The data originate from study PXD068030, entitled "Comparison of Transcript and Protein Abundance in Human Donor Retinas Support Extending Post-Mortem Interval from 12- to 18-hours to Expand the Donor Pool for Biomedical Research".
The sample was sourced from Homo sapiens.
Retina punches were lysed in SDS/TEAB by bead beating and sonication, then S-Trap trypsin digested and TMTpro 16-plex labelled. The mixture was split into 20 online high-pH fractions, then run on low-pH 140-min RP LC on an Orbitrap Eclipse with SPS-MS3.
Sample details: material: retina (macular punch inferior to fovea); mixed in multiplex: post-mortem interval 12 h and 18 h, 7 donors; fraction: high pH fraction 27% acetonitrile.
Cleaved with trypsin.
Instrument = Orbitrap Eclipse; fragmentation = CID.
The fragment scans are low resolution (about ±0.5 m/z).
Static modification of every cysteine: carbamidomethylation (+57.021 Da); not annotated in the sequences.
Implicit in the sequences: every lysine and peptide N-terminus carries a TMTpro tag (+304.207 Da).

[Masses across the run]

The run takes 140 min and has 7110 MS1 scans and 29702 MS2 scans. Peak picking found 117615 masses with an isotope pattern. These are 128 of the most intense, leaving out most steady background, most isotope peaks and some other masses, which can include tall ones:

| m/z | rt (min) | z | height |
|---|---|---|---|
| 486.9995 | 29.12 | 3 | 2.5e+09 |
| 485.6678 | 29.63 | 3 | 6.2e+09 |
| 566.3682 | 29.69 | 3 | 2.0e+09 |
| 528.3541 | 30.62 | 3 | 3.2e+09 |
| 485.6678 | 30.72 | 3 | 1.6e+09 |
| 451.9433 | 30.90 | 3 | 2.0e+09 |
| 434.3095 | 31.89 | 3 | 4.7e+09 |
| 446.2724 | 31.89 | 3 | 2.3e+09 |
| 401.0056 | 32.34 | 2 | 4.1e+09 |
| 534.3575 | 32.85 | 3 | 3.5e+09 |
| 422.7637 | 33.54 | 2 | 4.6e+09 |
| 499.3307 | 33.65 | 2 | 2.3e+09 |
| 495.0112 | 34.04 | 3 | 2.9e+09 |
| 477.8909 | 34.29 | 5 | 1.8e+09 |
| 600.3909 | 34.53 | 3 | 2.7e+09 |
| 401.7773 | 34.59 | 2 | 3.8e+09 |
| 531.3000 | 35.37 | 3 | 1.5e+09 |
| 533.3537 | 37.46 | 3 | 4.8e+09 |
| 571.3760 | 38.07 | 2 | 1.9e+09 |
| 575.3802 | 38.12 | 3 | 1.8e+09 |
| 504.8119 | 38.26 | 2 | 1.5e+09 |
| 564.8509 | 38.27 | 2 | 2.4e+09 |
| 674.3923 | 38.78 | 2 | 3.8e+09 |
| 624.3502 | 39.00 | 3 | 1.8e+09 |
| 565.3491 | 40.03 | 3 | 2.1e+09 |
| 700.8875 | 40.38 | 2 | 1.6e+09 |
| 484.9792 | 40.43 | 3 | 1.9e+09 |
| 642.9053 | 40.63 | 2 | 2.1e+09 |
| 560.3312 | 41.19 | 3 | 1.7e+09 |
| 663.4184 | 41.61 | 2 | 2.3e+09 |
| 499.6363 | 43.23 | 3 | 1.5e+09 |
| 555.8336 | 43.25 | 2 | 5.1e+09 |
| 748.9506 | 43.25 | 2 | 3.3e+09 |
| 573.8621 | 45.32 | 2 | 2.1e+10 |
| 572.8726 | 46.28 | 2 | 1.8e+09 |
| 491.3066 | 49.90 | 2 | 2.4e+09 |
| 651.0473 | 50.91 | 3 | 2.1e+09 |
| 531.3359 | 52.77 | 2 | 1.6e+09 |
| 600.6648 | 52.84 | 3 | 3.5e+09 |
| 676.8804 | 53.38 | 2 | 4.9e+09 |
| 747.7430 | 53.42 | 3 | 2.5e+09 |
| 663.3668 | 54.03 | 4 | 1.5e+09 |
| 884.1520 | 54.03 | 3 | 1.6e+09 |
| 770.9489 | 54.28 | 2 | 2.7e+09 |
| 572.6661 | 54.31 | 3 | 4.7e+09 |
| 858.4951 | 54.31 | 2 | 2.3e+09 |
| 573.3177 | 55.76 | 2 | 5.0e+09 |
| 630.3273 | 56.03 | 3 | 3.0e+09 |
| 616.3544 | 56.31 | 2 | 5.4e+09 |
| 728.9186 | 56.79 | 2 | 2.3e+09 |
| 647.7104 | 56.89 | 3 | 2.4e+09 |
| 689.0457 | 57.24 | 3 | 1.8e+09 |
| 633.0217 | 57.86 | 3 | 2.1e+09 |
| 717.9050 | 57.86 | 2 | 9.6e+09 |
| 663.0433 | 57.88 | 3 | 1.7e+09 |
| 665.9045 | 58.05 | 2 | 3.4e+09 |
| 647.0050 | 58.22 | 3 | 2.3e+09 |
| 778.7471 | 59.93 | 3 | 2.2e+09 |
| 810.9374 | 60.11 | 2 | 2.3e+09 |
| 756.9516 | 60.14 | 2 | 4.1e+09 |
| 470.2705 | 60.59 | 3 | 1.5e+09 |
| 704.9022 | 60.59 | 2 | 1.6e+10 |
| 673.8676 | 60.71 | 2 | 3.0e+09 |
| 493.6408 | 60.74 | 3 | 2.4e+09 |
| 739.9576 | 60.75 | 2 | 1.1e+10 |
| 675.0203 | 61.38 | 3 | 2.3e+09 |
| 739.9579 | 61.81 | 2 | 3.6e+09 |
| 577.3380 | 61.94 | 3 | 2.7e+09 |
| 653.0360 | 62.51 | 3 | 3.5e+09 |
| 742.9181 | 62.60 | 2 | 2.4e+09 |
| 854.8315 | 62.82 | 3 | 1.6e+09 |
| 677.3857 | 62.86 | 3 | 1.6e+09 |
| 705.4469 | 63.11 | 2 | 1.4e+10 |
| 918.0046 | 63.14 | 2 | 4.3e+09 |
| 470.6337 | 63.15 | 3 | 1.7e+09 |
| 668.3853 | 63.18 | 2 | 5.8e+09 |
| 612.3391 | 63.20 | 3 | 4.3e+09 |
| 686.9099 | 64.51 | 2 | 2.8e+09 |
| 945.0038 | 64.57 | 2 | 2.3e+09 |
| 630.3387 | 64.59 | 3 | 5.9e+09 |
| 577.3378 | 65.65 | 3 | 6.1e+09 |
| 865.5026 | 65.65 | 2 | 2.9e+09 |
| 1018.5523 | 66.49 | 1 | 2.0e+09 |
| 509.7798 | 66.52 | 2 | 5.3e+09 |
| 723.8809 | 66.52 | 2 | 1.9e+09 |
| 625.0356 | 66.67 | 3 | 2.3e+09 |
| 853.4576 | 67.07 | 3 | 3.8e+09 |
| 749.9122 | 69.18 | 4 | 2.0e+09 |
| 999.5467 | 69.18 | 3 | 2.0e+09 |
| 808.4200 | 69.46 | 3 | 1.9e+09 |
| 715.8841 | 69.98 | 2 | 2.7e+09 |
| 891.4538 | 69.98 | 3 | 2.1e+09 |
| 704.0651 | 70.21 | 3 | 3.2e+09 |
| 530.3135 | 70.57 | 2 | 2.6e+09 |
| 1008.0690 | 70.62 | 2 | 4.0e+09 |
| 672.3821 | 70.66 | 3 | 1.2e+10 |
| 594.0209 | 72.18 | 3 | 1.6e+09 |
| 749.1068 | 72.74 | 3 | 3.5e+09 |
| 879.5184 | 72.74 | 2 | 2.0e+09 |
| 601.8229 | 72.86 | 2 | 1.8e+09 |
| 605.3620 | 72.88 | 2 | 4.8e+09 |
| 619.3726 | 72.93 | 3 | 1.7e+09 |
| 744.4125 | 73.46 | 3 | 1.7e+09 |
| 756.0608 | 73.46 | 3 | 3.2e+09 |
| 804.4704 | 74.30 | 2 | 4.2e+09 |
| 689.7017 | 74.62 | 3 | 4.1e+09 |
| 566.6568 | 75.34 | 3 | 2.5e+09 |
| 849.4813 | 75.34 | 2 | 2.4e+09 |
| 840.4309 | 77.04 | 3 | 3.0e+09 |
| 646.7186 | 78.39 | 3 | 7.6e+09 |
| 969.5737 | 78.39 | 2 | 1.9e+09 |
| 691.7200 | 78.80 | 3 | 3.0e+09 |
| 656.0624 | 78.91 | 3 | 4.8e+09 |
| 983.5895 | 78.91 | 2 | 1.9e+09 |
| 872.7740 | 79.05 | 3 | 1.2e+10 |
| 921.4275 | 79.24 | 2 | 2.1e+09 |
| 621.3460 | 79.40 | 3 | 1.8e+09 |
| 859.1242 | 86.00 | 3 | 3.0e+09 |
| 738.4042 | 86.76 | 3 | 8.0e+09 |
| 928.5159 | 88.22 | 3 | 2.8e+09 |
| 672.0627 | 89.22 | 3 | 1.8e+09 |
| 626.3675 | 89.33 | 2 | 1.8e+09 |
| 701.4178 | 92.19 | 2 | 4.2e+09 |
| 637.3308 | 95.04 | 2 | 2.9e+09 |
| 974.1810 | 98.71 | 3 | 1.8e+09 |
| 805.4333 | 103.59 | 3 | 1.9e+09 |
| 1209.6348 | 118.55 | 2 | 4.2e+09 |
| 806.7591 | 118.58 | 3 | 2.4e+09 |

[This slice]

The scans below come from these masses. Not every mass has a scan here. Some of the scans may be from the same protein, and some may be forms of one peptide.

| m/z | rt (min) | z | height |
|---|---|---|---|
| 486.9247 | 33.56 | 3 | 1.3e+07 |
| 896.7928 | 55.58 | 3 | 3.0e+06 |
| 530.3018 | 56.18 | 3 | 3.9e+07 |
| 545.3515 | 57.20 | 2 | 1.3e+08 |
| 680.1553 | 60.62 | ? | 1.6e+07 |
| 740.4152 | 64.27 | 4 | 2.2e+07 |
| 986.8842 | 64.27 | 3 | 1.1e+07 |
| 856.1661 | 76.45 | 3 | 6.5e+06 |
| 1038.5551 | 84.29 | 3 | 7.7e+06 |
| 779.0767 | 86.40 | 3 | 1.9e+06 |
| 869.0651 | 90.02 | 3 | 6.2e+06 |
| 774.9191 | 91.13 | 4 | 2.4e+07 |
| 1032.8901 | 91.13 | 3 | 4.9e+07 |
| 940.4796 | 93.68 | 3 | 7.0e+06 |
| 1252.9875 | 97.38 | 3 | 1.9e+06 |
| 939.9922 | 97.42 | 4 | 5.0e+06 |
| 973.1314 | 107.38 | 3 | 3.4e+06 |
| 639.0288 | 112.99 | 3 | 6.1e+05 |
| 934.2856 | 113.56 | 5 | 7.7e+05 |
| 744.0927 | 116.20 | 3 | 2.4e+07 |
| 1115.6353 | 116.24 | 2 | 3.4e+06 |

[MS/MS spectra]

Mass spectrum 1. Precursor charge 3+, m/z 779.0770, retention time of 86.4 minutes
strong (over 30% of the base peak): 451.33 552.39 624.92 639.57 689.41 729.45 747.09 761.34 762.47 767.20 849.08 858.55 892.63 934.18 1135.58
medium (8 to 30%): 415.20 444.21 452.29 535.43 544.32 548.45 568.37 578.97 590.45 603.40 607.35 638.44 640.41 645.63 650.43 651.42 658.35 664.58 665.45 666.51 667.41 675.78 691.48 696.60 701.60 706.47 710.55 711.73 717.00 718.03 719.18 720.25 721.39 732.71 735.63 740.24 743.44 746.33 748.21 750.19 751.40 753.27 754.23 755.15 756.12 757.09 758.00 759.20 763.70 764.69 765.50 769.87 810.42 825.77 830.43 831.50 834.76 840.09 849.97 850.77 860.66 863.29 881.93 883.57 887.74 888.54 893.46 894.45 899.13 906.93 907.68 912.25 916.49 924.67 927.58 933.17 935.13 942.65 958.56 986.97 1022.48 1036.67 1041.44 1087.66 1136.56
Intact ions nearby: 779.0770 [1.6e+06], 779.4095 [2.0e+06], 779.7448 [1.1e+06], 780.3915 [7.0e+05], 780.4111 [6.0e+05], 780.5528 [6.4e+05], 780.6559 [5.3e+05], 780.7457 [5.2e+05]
Putative peptide: WM(ox)SPEAILEGDFSTK (98%)
Interpreted peaks: 451.33 y1; 849.08 b12(2+); 639.57 y3; 689.41 b9(2+); 934.18 b14-H2O(2+); 892.63 b13(2+); 1135.58 b7; 624.92 b8(2+); 552.39 y2; 568.37 b7(2+); 718.03 b10(2+); 452.29 y1 isotope; 958.56 y6; 1136.56 b7 isotope; 640.41 y3 isotope; 1087.66 y7; 638.44 b2; 1022.48 b6; 544.32 y7(2+)

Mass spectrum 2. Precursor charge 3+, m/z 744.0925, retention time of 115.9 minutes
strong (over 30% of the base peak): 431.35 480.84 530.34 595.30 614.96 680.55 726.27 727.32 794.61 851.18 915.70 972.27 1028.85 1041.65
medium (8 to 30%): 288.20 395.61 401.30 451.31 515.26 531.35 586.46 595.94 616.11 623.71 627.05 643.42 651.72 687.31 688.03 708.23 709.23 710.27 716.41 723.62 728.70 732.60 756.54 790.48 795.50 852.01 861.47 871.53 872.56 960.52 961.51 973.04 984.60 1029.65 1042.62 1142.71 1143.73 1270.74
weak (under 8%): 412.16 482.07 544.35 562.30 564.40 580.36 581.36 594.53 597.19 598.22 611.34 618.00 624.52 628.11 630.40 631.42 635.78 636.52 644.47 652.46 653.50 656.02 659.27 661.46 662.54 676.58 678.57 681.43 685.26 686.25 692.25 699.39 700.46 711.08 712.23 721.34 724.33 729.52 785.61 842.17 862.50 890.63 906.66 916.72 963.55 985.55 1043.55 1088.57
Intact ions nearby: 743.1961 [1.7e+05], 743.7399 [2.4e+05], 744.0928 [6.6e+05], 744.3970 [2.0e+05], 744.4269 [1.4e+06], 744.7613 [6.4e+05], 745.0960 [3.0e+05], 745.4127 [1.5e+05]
Putative peptide: AADVEAVQTGLDLLEILR (99%)
Interpreted peaks: 851.18 b14(2+); 972.27 b16(2+); 794.61 b13(2+); 530.34 y4; 614.96 b10-H2O(2+); 1028.85 b17(2+); 915.70 b15(2+); 595.30 b9(2+); 480.84 b7(2+); 680.55 b11(2+); 1041.65 y9; 431.35 b6(2+); 960.52 b7; 871.53 y7; 861.47 b6; 643.42 y5; 531.35 y4 isotope; 401.30 y3; 1042.62 y9 isotope; 1142.71 y10; 586.46 b9-H2O(2+); 790.48 b5; 288.20 y2; 872.56 y7 isotope; 984.60 y8; 627.05 y11-H2O(2+); 1143.73 y10 isotope; 623.71 b10(2+); 961.51 b7 isotope; 1270.74 y11; 756.54 y6; 862.50 b6 isotope; 661.46 b4; 562.30 b3; 1088.57 b8; 644.47 y5 isotope; 985.55 y8 isotope; 544.35 b3-H2O

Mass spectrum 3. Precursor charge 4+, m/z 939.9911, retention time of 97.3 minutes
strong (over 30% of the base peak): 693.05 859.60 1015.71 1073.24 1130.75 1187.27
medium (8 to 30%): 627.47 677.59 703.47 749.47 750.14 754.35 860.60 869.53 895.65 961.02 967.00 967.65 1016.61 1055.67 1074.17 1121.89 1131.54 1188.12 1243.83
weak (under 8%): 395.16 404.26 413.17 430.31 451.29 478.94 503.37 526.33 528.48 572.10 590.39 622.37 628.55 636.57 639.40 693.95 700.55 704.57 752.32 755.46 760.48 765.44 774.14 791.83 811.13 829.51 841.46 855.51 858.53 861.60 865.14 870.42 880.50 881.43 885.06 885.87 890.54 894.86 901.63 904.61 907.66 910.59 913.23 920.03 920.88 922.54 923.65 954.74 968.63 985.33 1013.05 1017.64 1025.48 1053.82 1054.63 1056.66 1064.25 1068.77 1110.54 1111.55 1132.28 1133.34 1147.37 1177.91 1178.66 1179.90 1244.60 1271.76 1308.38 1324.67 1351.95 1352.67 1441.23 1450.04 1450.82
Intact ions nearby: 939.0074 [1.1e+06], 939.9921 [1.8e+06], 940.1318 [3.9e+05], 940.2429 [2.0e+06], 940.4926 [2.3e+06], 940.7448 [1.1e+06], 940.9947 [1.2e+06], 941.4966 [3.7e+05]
Putative peptide: VVSIGVPVSELLDDPSGPAGSLTSVEFCGGTHLR (99%)
Interpreted peaks: 1130.75 y22(2+); 1015.71 y20(2+); 859.60 b6; 1073.24 y21(2+); 1187.27 y23(2+); 693.05 b11(2+); 860.60 b6 isotope; 967.00 y19(2+) or y28(3+); 1243.83 y24(2+); 749.47 b12(2+); 1121.89 y22-H2O(2+) or y22-NH3(2+); 961.02 y28-H2O(3+); 703.47 b4; 754.35 y22(3+); 677.59 y20(3+); 1055.67 b8; 526.33 y4; 760.48 b5; 503.37 b2; 404.26 b1; 1056.66 b8 isotope; 622.37 y6-H2O; 704.57 b4 isotope; 590.39 b3; 1271.76 b10

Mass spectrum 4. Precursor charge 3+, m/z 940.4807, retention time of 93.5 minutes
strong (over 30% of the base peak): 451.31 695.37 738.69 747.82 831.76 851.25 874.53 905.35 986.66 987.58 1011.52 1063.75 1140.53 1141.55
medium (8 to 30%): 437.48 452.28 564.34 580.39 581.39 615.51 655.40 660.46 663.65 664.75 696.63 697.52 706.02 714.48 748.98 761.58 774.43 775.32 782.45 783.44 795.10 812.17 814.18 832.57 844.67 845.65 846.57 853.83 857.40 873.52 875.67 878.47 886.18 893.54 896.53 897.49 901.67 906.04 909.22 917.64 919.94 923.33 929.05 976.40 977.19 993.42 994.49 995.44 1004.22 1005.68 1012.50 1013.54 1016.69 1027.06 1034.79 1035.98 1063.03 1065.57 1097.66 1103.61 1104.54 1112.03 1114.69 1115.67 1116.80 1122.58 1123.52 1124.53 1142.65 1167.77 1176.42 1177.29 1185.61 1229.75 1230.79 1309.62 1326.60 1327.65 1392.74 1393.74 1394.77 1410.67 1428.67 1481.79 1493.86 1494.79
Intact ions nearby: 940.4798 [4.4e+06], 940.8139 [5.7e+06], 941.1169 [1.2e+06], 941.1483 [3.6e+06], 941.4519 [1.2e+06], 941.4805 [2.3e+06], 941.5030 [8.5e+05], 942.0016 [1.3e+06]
Putative peptide: ELLNVIQDYTWEDNSDEK (99%)
Interpreted peaks: 831.76 b11-H2O(2+); 747.82 b10(2+); 1011.52 y6; 451.31 y1; 738.69 b10-H2O(2+); 986.66 b6; 695.37 y3; 905.35 b12(2+); 1140.53 y7; 873.52 b5; 714.48 y9(2+); 896.53 y5; 1012.50 y6 isotope; 580.39 y2; 782.45 y4; 1326.60 y8; 1114.69 b7; 1327.65 y8 isotope; 897.49 y5 isotope; 1392.74 b9; 994.49 y6-NH3; 1493.86 b10; 878.47 y5-H2O; 452.28 y1 isotope; 774.43 b4; 1123.52 y7-NH3; 783.44 y4 isotope; 1229.75 b8; 1063.03 b15(2+); 660.46 b3; 1124.53 y7-NH3 isotope; 1309.62 y8-NH3; 581.39 y2 isotope; 1122.58 y7-H2O; 1097.66 b7-NH3; 995.44 y6-NH3 isotope; 917.64 y12(2+)

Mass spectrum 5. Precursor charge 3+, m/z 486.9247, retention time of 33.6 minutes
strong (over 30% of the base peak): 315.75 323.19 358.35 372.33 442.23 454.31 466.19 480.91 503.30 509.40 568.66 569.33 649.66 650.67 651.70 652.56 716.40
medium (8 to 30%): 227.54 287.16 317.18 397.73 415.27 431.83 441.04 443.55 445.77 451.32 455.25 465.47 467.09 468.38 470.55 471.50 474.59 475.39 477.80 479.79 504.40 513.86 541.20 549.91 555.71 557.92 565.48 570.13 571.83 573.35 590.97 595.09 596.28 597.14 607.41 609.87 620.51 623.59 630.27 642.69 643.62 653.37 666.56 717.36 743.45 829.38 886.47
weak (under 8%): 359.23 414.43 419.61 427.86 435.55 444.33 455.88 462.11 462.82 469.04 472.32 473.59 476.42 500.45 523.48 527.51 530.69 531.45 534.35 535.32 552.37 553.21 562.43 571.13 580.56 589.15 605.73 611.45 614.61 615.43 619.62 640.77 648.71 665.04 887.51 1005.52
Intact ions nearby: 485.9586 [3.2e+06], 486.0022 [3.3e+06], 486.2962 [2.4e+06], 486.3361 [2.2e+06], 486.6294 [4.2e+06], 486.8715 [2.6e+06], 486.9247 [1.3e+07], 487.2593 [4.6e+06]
Putative peptide: HMGLFDHAAR (99%)
Interpreted peaks: 442.23 b1; 315.75 b3(2+); 372.33 b4(2+); 716.40 y6; 569.33 y5; 454.31 y4; 503.30 b6(2+); 480.91 parent-H2O(3+); 509.40 y9(2+); 445.77 b5(2+); 886.47 y8; 571.83 b7(2+); 317.18 y3; 743.45 b4; 573.35 b2; 455.25 y4 isotope; 607.41 b8(2+); 717.36 y6 isotope; 415.27 y7(2+); 829.38 y7; 287.16 b2(2+); 1005.52 b6; 887.51 y8 isotope

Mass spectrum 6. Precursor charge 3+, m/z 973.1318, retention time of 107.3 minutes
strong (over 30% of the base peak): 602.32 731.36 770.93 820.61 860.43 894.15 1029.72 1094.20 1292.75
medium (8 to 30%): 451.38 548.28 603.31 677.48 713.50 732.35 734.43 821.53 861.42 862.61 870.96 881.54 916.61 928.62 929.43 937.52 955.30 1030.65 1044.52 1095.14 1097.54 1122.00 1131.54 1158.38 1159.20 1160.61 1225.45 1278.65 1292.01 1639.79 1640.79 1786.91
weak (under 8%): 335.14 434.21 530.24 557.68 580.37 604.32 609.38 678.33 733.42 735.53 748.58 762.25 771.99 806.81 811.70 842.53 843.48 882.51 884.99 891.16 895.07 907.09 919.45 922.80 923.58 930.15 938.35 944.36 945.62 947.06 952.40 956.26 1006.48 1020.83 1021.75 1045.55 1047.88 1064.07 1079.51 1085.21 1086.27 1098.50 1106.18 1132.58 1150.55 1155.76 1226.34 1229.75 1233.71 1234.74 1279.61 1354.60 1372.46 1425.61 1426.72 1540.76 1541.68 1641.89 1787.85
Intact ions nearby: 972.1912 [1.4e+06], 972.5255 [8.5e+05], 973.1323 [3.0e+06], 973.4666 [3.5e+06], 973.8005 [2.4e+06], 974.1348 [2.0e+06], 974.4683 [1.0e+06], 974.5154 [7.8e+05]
Putative peptide: GWWFSEQEADVFSALEEPAVCR (99%)
Interpreted peaks: 602.32 y5; 820.61 b11(2+); 894.15 b12(2+); 1029.72 b15(2+); 731.36 y6; 860.43 y7; 770.93 b10(2+); 1094.20 b16(2+); 603.31 y5 isotope; 1158.38 b17(2+); 1639.79 b11; 928.62 b13-H2O(2+); 732.35 y6 isotope; 881.54 b4; 713.50 b9(2+) or y6-H2O; 937.52 b13(2+); 861.42 y7 isotope; 1640.79 b11 isotope; 1278.65 y11 or y21(2+); 1292.01 b20(2+); 1131.54 y10; 734.43 b3; 1044.52 y9; 1786.91 b12; 1097.54 b6; 548.28 b2; 1354.60 b8; 1787.85 b12 isotope; 335.14 y2; 884.99 b12-H2O(2+); 1132.58 y10 isotope; 882.51 b4 isotope; 1540.76 b10; 1233.71 b19-H2O(2+); 530.24 b2-H2O; 1425.61 b9; 1045.55 y9 isotope; 1426.72 b9 isotope; 735.53 b3 isotope; 1541.68 b10 isotope; 1098.50 b6 isotope; 434.21 y3; 1079.51 b6-H2O

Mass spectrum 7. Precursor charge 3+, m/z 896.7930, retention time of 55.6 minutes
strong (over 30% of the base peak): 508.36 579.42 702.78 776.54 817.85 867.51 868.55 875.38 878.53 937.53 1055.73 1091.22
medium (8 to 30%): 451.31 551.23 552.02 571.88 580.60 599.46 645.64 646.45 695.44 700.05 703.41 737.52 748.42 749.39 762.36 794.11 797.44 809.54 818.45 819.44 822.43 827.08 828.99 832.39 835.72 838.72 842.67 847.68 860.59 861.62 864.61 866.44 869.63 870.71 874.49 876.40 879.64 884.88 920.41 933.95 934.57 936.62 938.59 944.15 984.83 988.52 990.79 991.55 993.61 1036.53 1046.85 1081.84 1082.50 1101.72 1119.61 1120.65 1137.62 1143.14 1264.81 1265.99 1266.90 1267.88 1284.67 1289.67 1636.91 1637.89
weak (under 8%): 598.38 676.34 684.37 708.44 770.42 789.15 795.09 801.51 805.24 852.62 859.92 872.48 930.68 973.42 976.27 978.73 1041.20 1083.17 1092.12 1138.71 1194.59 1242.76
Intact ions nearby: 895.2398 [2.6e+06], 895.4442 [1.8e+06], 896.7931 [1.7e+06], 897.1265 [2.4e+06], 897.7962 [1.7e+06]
Putative peptide: M(ox)HSPQTSAMLFTVDNEAGK (85%); MHSPQTSAM(ox)LFTVDNEAGK (10%)
Interpreted peaks, assuming the first: 1055.73 b16(2+); 1091.22 b17(2+); 867.51 b13-H2O(2+); 817.85 b12-H2O(2+); 776.54 b11(2+); 937.53 y6; 702.78 b10(2+); 579.42 y3; 508.36 y2; 933.95 b14(2+); 827.08 b12(2+); 646.45 b9(2+); 822.43 y5; 451.31 y1; 1137.62 y8; 1036.53 y7; 580.60 y3 isotope; 938.59 y6 isotope; 1284.67 y9; 708.44 y4; 676.34 b3; 1138.71 y8 isotope

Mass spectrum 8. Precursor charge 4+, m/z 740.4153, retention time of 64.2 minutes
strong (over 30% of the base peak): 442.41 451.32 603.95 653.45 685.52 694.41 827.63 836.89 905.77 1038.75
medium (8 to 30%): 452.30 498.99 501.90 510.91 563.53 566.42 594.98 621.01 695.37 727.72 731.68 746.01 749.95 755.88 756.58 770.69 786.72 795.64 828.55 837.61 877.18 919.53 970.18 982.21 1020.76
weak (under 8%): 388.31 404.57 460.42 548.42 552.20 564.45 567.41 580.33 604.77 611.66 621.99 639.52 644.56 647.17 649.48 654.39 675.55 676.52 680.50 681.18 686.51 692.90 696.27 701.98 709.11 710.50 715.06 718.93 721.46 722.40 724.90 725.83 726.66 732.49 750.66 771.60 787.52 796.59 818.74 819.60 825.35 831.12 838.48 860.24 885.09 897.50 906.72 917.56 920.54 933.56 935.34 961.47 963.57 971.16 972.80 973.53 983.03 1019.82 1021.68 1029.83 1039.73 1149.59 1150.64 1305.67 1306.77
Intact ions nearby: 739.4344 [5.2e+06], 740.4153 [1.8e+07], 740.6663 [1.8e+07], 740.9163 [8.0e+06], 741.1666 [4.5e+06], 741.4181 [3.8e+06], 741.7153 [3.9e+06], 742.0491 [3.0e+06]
Putative peptide: FQNPQTEGVNAVEDEIKK (99%)
Interpreted peaks: 827.63 y9(2+); 836.89 y17(3+); 442.41 y2(2+); 685.52 y6(2+); 653.45 b9(2+); 451.32 y1; 694.41 b3; 905.77 y11(2+); 603.95 b8(2+) or y11(3+); 1038.75 b16(2+); 621.01 y5(2+); 770.69 y8(2+); 795.64 b12(2+); 1020.76 y13(2+); 755.88 y15(3+); 498.99 y3(2+); 982.21 b15(2+); 510.91 b6(2+); 970.18 y12(2+); 563.53 y4(2+) or b2-NH3; 746.01 b11(2+); 695.37 b3 isotope; 877.18 y10(2+); 919.53 b5; 786.72 b12-H2O(2+); 1305.67 b9; 1149.59 b7; 580.33 b2; 920.54 b5 isotope; 1306.77 b9 isotope; 1150.64 b7 isotope

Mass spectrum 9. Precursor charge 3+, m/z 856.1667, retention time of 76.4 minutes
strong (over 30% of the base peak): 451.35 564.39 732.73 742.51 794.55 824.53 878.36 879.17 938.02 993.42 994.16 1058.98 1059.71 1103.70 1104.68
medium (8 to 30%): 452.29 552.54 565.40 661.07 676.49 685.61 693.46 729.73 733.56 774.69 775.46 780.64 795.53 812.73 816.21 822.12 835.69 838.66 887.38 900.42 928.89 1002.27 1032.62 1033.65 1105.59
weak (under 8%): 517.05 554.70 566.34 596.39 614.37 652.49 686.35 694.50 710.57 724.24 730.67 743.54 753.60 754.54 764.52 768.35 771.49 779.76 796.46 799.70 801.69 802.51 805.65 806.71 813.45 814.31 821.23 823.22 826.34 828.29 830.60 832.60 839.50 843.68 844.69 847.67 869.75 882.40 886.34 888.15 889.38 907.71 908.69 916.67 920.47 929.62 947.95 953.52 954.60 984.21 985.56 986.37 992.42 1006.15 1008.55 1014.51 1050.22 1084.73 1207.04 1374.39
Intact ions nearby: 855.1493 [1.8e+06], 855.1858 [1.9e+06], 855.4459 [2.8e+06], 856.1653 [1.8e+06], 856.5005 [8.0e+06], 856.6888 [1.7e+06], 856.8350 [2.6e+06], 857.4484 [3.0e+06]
Putative peptide: IITTGELAPQETTITEIK (99%)
Interpreted peaks: 564.39 y2; 1058.98 b17(2+); 451.35 y1; 1103.70 b8; 824.53 y12(2+); 794.55 y4; 732.73 y10(2+); 938.02 b15(2+); 565.40 y2 isotope; 795.53 y4 isotope; 887.38 b14(2+); 693.46 y3; 452.29 y1 isotope; 1002.27 b16(2+); 1032.62 b7; 676.49 y3-NH3; 729.73 b11(2+); 1033.65 b7 isotope; 552.54 b8(2+); 907.71 y5; 694.50 y3 isotope; 1008.55 y6

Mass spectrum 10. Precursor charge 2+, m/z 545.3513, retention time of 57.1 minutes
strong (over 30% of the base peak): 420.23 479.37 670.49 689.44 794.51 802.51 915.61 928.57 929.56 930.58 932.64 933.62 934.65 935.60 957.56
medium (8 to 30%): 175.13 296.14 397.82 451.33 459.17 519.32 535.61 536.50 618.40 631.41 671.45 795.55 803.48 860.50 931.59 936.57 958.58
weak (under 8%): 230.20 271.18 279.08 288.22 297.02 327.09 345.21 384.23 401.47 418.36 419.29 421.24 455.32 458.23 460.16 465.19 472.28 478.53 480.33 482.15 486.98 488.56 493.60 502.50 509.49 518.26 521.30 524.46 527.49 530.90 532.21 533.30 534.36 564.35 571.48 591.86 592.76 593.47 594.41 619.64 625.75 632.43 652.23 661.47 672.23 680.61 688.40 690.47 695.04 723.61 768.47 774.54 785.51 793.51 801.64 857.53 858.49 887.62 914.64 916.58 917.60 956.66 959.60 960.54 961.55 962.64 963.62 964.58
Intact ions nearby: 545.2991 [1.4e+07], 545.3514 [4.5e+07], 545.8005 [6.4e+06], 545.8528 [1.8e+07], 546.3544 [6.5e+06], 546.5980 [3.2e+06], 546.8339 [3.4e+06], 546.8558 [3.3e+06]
Putative peptide: DVVALIR (95%)
Interpreted peaks: 670.49 y6; 802.51 b5; 689.44 b4; 915.61 b6; 420.23 b1; 536.50 parent-H2O(2+); 618.40 b3; 803.48 b5 isotope; 175.13 y1; 519.32 b2; 571.48 y5; 271.18 y2-NH3; 916.58 b6 isotope; 472.28 y4; 421.24 b1 isotope; 690.47 b4 isotope; 455.32 y4-NH3; 288.22 y2

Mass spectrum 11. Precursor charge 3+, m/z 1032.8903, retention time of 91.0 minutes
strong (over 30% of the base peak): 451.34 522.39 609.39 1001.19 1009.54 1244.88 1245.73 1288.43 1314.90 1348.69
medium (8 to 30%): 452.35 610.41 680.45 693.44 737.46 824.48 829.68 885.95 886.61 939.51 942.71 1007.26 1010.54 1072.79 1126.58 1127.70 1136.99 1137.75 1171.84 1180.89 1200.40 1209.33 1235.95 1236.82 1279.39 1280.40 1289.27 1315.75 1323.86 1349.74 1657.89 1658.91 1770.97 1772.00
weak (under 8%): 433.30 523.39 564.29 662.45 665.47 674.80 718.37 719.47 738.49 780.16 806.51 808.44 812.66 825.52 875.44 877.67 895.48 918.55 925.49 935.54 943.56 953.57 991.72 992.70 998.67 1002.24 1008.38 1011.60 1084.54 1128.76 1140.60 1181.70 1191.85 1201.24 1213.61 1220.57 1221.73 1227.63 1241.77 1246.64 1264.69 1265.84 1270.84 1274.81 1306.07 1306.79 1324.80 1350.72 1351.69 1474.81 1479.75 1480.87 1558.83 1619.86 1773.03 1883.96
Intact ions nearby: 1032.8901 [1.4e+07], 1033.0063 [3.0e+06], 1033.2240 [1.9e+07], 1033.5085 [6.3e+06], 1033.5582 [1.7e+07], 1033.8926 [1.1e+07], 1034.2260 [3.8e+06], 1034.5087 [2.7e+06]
Putative peptide: QFIDSNPNQPLVILEMESGASAK (99%)
Interpreted peaks: 1244.88 b20(2+); 451.34 y1; 1314.90 b22-H2O(2+); 609.39 y3; 1348.69 b9; 1288.43 b21(2+); 522.39 y2; 1009.54 b6; 1200.40 b19-H2O(2+); 737.46 y5; 829.68 b12(2+); 1349.74 b9 isotope; 1279.39 b21-H2O(2+); 1180.89 b18(2+); 1657.89 b12; 824.48 y6; 680.45 y4; 942.71 b14(2+); 1007.26 b15(2+); 1010.54 b6 isotope; 1072.79 b16(2+); 1770.97 b13; 885.95 b13(2+); 1209.33 b19(2+); 693.44 b3; 1658.91 b12 isotope; 1772.00 b13 isotope; 610.41 y3 isotope; 939.51 y15(2+); 1171.84 b18-H2O(2+); 1323.86 b22(2+) or y22-H2O(2+); 452.35 y1 isotope; 953.57 y7; 738.49 y5 isotope; 523.39 y2 isotope; 895.48 b5; 1084.54 y8; 719.47 y5-H2O; 1220.57 b8; 806.51 y6-H2O; 1558.83 b11; 808.44 b4; 662.45 y4-H2O; 1883.96 b14; 665.47 a3; 825.52 y6 isotope; 935.54 y7-H2O; 780.16 b11(2+); 1213.61 y9; 1221.73 b8 isotope

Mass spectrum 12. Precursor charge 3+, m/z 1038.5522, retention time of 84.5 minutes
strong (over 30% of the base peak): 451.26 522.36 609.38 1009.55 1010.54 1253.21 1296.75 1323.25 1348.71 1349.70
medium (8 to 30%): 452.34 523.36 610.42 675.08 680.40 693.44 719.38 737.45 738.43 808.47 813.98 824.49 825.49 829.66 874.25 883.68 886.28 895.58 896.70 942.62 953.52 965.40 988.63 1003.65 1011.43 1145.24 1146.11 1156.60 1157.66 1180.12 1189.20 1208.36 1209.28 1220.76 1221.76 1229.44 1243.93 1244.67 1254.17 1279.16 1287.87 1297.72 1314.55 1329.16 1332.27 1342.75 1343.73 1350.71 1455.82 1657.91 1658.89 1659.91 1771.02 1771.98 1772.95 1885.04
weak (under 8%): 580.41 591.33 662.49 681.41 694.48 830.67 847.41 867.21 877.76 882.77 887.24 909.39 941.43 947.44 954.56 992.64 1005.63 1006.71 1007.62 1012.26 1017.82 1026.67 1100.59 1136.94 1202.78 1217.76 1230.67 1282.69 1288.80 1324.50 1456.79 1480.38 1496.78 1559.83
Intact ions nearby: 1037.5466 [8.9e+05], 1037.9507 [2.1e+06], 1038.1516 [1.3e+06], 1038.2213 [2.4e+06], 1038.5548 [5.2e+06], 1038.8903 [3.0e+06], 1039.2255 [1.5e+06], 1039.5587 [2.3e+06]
Putative peptide: QFIDSNPNQ(deam)PLVILEM(ox)ESGASAK (40%); QFIDSNPN(deam)QPLVILEM(ox)ESGASAK (30%); QFIDSN(deam)PNQPLVILEM(ox)ESGASAK (30%)
Interpreted peaks, assuming the first: 1253.21 b20(2+); 609.38 y3; 451.26 y1; 1323.25 b22-H2O(2+); 1009.55 b6; 1349.70 b9; 522.36 y2; 1296.75 b21(2+); 737.45 y5; 1658.89 b12; 1287.87 b21-H2O(2+); 1771.98 b13; 1189.20 b18(2+); 610.42 y3 isotope; 1220.76 b8; 1350.71 b9 isotope; 895.58 b5; 1332.27 b22(2+) or y22-H2O(2+); 824.49 y6; 680.40 y4; 738.43 y5 isotope; 452.34 y1 isotope; 896.70 b5 isotope; 693.44 b3; 523.36 y2 isotope; 1221.76 b8 isotope; 1659.91 b12 isotope; 825.49 y6 isotope; 719.38 y11-H2O(2+) or y5-H2O; 1885.04 b14; 808.47 b4; 1180.12 b18-H2O(2+); 1772.95 b13 isotope; 1343.73 y10 isotope; 1342.75 y10; 1455.82 y11; 953.52 y7; 681.41 y4 isotope; 1100.59 y8; 1456.79 y11 isotope; 1217.76 b19(2+); 694.48 b3 isotope; 662.49 y4-H2O; 580.41 b2; 591.33 y3-H2O; 947.44 y15(2+); 1559.83 b11

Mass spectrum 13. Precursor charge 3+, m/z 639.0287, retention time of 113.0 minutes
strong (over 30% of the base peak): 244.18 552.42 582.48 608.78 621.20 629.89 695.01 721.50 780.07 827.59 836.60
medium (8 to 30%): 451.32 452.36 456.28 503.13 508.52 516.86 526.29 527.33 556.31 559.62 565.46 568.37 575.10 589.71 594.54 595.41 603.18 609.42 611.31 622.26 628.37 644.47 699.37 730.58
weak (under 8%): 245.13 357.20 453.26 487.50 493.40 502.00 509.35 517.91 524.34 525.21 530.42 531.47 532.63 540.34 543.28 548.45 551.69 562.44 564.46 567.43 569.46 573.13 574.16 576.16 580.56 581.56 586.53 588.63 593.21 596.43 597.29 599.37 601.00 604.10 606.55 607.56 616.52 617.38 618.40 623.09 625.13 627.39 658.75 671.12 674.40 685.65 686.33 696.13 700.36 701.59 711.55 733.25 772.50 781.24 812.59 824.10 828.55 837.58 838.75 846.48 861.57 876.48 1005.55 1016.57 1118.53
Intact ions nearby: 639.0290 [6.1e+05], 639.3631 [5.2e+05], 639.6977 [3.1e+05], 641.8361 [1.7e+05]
Putative peptide: EIADLGEALATAVIPQ (90%)
Interpreted peaks: 836.60 b14(2+); 827.59 b14-H2O(2+); 721.50 b12-H2O(2+); 552.42 b8(2+); 780.07 b13(2+); 695.01 b11(2+); 608.78 b9(2+); 244.18 y2; 516.86 b7(2+); 628.37 y6; 699.37 y7; 611.31 y6-NH3; 730.58 b12(2+); 456.28 y4; 644.47 b10(2+); 357.20 y3; 812.59 y8; 700.36 y7 isotope; 846.48 b5

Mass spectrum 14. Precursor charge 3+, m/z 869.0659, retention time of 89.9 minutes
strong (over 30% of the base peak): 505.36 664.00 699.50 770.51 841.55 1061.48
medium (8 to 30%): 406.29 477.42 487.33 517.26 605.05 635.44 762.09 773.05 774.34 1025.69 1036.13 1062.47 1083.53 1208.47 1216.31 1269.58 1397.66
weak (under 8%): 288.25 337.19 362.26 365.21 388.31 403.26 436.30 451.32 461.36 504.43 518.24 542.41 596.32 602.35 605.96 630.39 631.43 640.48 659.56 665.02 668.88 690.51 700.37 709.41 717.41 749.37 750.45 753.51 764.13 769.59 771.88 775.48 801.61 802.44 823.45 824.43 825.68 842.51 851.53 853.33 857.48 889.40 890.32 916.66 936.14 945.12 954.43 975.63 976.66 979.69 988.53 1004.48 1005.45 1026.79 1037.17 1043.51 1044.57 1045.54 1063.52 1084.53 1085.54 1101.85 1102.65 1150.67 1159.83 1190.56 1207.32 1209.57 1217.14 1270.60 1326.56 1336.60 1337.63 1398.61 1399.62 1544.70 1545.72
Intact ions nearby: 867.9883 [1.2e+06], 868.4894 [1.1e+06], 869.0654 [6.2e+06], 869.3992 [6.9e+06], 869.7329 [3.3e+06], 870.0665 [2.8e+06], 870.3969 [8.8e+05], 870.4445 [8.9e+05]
Putative peptide: MCINMEWGAFGDDGSLNDIR (99%)
Interpreted peaks: 699.50 b9(2+); 664.00 b8(2+); 1061.48 y10; 1083.53 b6; 773.05 b10(2+); 1216.31 b19(2+); 1208.47 y11; 1062.47 y10 isotope; 1036.13 b16-H2O(2+); 1269.58 b7; 774.34 y7; 635.44 b7(2+); 517.26 y4; 762.09 y14(2+); 1397.66 b9; 605.05 y11(2+); 1084.53 b6 isotope; 1004.48 y9; 630.39 y5; 1209.57 y11 isotope; 954.43 b5; 889.40 y8; 1270.60 b7 isotope; 823.45 b4; 1398.61 b9 isotope; 717.41 y6; 1336.60 y13; 1043.51 y10-H2O; 775.48 y7 isotope; 709.41 b3; 668.88 y13(2+); 1545.72 b10 isotope; 288.25 y2; 1544.70 b10; 824.43 b4 isotope; 631.43 y5 isotope; 403.26 y3; 1337.63 y13 isotope; 596.32 b2; 518.24 y4 isotope; 640.48 y12(2+); 1190.56 y11-H2O; 890.32 y8 isotope; 436.30 b1; 1326.56 b8

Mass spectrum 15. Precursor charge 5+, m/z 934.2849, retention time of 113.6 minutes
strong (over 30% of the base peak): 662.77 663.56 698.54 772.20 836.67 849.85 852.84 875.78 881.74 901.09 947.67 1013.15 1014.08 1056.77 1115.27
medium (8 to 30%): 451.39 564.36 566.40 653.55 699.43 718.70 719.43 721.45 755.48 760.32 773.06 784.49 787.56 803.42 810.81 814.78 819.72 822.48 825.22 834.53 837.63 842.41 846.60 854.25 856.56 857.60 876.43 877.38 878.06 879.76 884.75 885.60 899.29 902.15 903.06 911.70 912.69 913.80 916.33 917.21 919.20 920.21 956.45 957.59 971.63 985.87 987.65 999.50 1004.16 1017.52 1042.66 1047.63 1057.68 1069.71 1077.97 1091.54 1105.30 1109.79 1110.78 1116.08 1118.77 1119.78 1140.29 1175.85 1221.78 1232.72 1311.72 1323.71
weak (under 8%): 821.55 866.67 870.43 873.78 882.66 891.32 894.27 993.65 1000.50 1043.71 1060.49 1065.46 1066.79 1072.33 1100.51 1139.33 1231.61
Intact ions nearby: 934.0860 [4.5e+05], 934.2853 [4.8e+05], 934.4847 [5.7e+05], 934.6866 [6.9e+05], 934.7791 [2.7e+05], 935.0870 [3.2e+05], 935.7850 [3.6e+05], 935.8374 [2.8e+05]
Putative peptide: TDSLTGEDSLLDCSLLSNPTTDLLEEFAPTAISAPVHK selected as M+1 (95%)
Interpreted peaks: 852.84 y21(3+); 698.54 y11(2+); 772.20 y12(2+); 901.09 y14(2+); 1056.77 b17(2+); 881.74 y22(3+); 836.67 y13(2+); 1115.27 y28(3+); 451.39 y1; 721.45 b4; 822.48 b5; 784.49 y4; 1323.71 b10

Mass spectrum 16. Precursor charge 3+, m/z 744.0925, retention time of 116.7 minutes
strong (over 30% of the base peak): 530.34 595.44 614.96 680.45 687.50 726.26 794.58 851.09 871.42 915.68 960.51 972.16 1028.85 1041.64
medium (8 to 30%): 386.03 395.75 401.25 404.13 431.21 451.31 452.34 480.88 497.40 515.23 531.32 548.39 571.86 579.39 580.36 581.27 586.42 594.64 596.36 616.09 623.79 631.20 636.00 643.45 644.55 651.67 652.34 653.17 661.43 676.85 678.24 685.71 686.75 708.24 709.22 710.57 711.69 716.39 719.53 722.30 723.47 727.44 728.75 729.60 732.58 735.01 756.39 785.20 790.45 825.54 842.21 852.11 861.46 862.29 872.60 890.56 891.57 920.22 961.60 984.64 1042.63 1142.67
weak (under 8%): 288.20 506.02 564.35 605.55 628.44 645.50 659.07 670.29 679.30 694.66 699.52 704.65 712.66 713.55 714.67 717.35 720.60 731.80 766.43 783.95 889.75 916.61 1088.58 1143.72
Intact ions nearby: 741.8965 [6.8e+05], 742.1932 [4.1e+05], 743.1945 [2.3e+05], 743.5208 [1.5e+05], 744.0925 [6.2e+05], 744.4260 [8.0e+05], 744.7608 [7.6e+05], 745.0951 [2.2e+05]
Same precursor as scan 2. The peaks in common include that scan's y3, y4, y5, y6, y7, y8, y9 and y10.
Putative peptide: AADVEAVQTGLDLLEILR (99%)
Interpreted peaks: 851.09 b14(2+); 530.34 y4; 794.58 b13(2+); 972.16 b16(2+); 595.44 b9(2+); 1028.85 b17(2+); 614.96 b10-H2O(2+); 680.45 b11(2+); 1041.64 y9; 915.68 b15(2+); 871.42 y7; 960.51 b7; 643.45 y5; 861.46 b6; 401.25 y3; 1142.67 y10; 790.45 b5; 756.39 y6; 531.32 y4 isotope; 623.79 b10(2+); 636.00 y11(2+); 661.43 b4; 872.60 y7 isotope; 1042.63 y9 isotope; 961.60 b7 isotope; 984.64 y8; 571.86 y10(2+); 862.29 b6 isotope; 644.55 y5 isotope; 1088.58 b8; 288.20 y2; 1143.72 y10 isotope

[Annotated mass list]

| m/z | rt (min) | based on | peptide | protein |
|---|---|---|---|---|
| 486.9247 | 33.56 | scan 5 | HMGLFDHAAR | IDH3A |
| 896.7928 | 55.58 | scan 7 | M(ox)HSPQTSAMLFTVDNEAGK (site uncertain) | AARS1 |
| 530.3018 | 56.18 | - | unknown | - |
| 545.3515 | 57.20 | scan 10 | DVVALIR | HK2 (or a close relative) |
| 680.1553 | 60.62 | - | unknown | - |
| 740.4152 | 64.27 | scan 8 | FQNPQTEGVNAVEDEIKK | AAK1 |
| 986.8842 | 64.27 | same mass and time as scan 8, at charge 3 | FQNPQTEGVNAVEDEIKK | AAK1 |
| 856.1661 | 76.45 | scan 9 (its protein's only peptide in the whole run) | IITTGELAPQETTITEIK | AK5 (rests on one peptide) |
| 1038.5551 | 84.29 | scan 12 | QFIDSNPNQ(deam)PLVILEM(ox)ESGASAK (site uncertain) | AARS1 |
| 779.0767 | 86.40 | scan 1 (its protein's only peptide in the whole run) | WM(ox)SPEAILEGDFSTK | PTK7 (rests on one peptide) |
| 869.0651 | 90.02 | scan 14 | MCINMEWGAFGDDGSLNDIR | HK2 |
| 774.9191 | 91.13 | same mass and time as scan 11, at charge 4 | QFIDSNPNQPLVILEMESGASAK | AARS1 |
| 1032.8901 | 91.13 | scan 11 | QFIDSNPNQPLVILEMESGASAK | AARS1 |
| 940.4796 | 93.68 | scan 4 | ELLNVIQDYTWEDNSDEK | VPS35L |
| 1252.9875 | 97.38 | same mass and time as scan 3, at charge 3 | VVSIGVPVSELLDDPSGPAGSLTSVEFCGGTHLR | AARS1 |
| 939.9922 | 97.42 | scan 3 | VVSIGVPVSELLDDPSGPAGSLTSVEFCGGTHLR | AARS1 |
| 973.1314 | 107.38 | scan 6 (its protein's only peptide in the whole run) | GWWFSEQEADVFSALEEPAVCR | OVCA2 (rests on one peptide) |
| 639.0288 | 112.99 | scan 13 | EIADLGEALATAVIPQ | AARS1 |
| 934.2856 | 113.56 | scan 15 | TDSLTGEDSLLDCSLLSNPTTDLLEEFAPTAISAPVHK selected as M+1 | AAK1 |
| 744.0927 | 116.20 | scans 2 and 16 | AADVEAVQTGLDLLEILR | CNP |
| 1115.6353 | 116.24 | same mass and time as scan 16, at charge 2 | AADVEAVQTGLDLLEILR | CNP |

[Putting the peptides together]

- Scans 3, 7, 11, 12 and 13: 4 peptides of Alanine--tRNA ligase, cytoplasmic (AARS1, P49588). These scans cover residues 696-729, 794-809, 847-869 and 880-898 of its 968 residues.
- Scans 8 and 15: 2 peptides of AP2-associated protein kinase 1 (AAK1, Q2M2I8). These scans cover residues 202-219 and 856-893 of its 961 residues.
- Scans 10 and 14: 2 peptides of Hexokinase-2 (HK2, P52789). These scans cover residues 184-190 and 255-274 of its 917 residues. 1 of the peptides could also come from a close relative.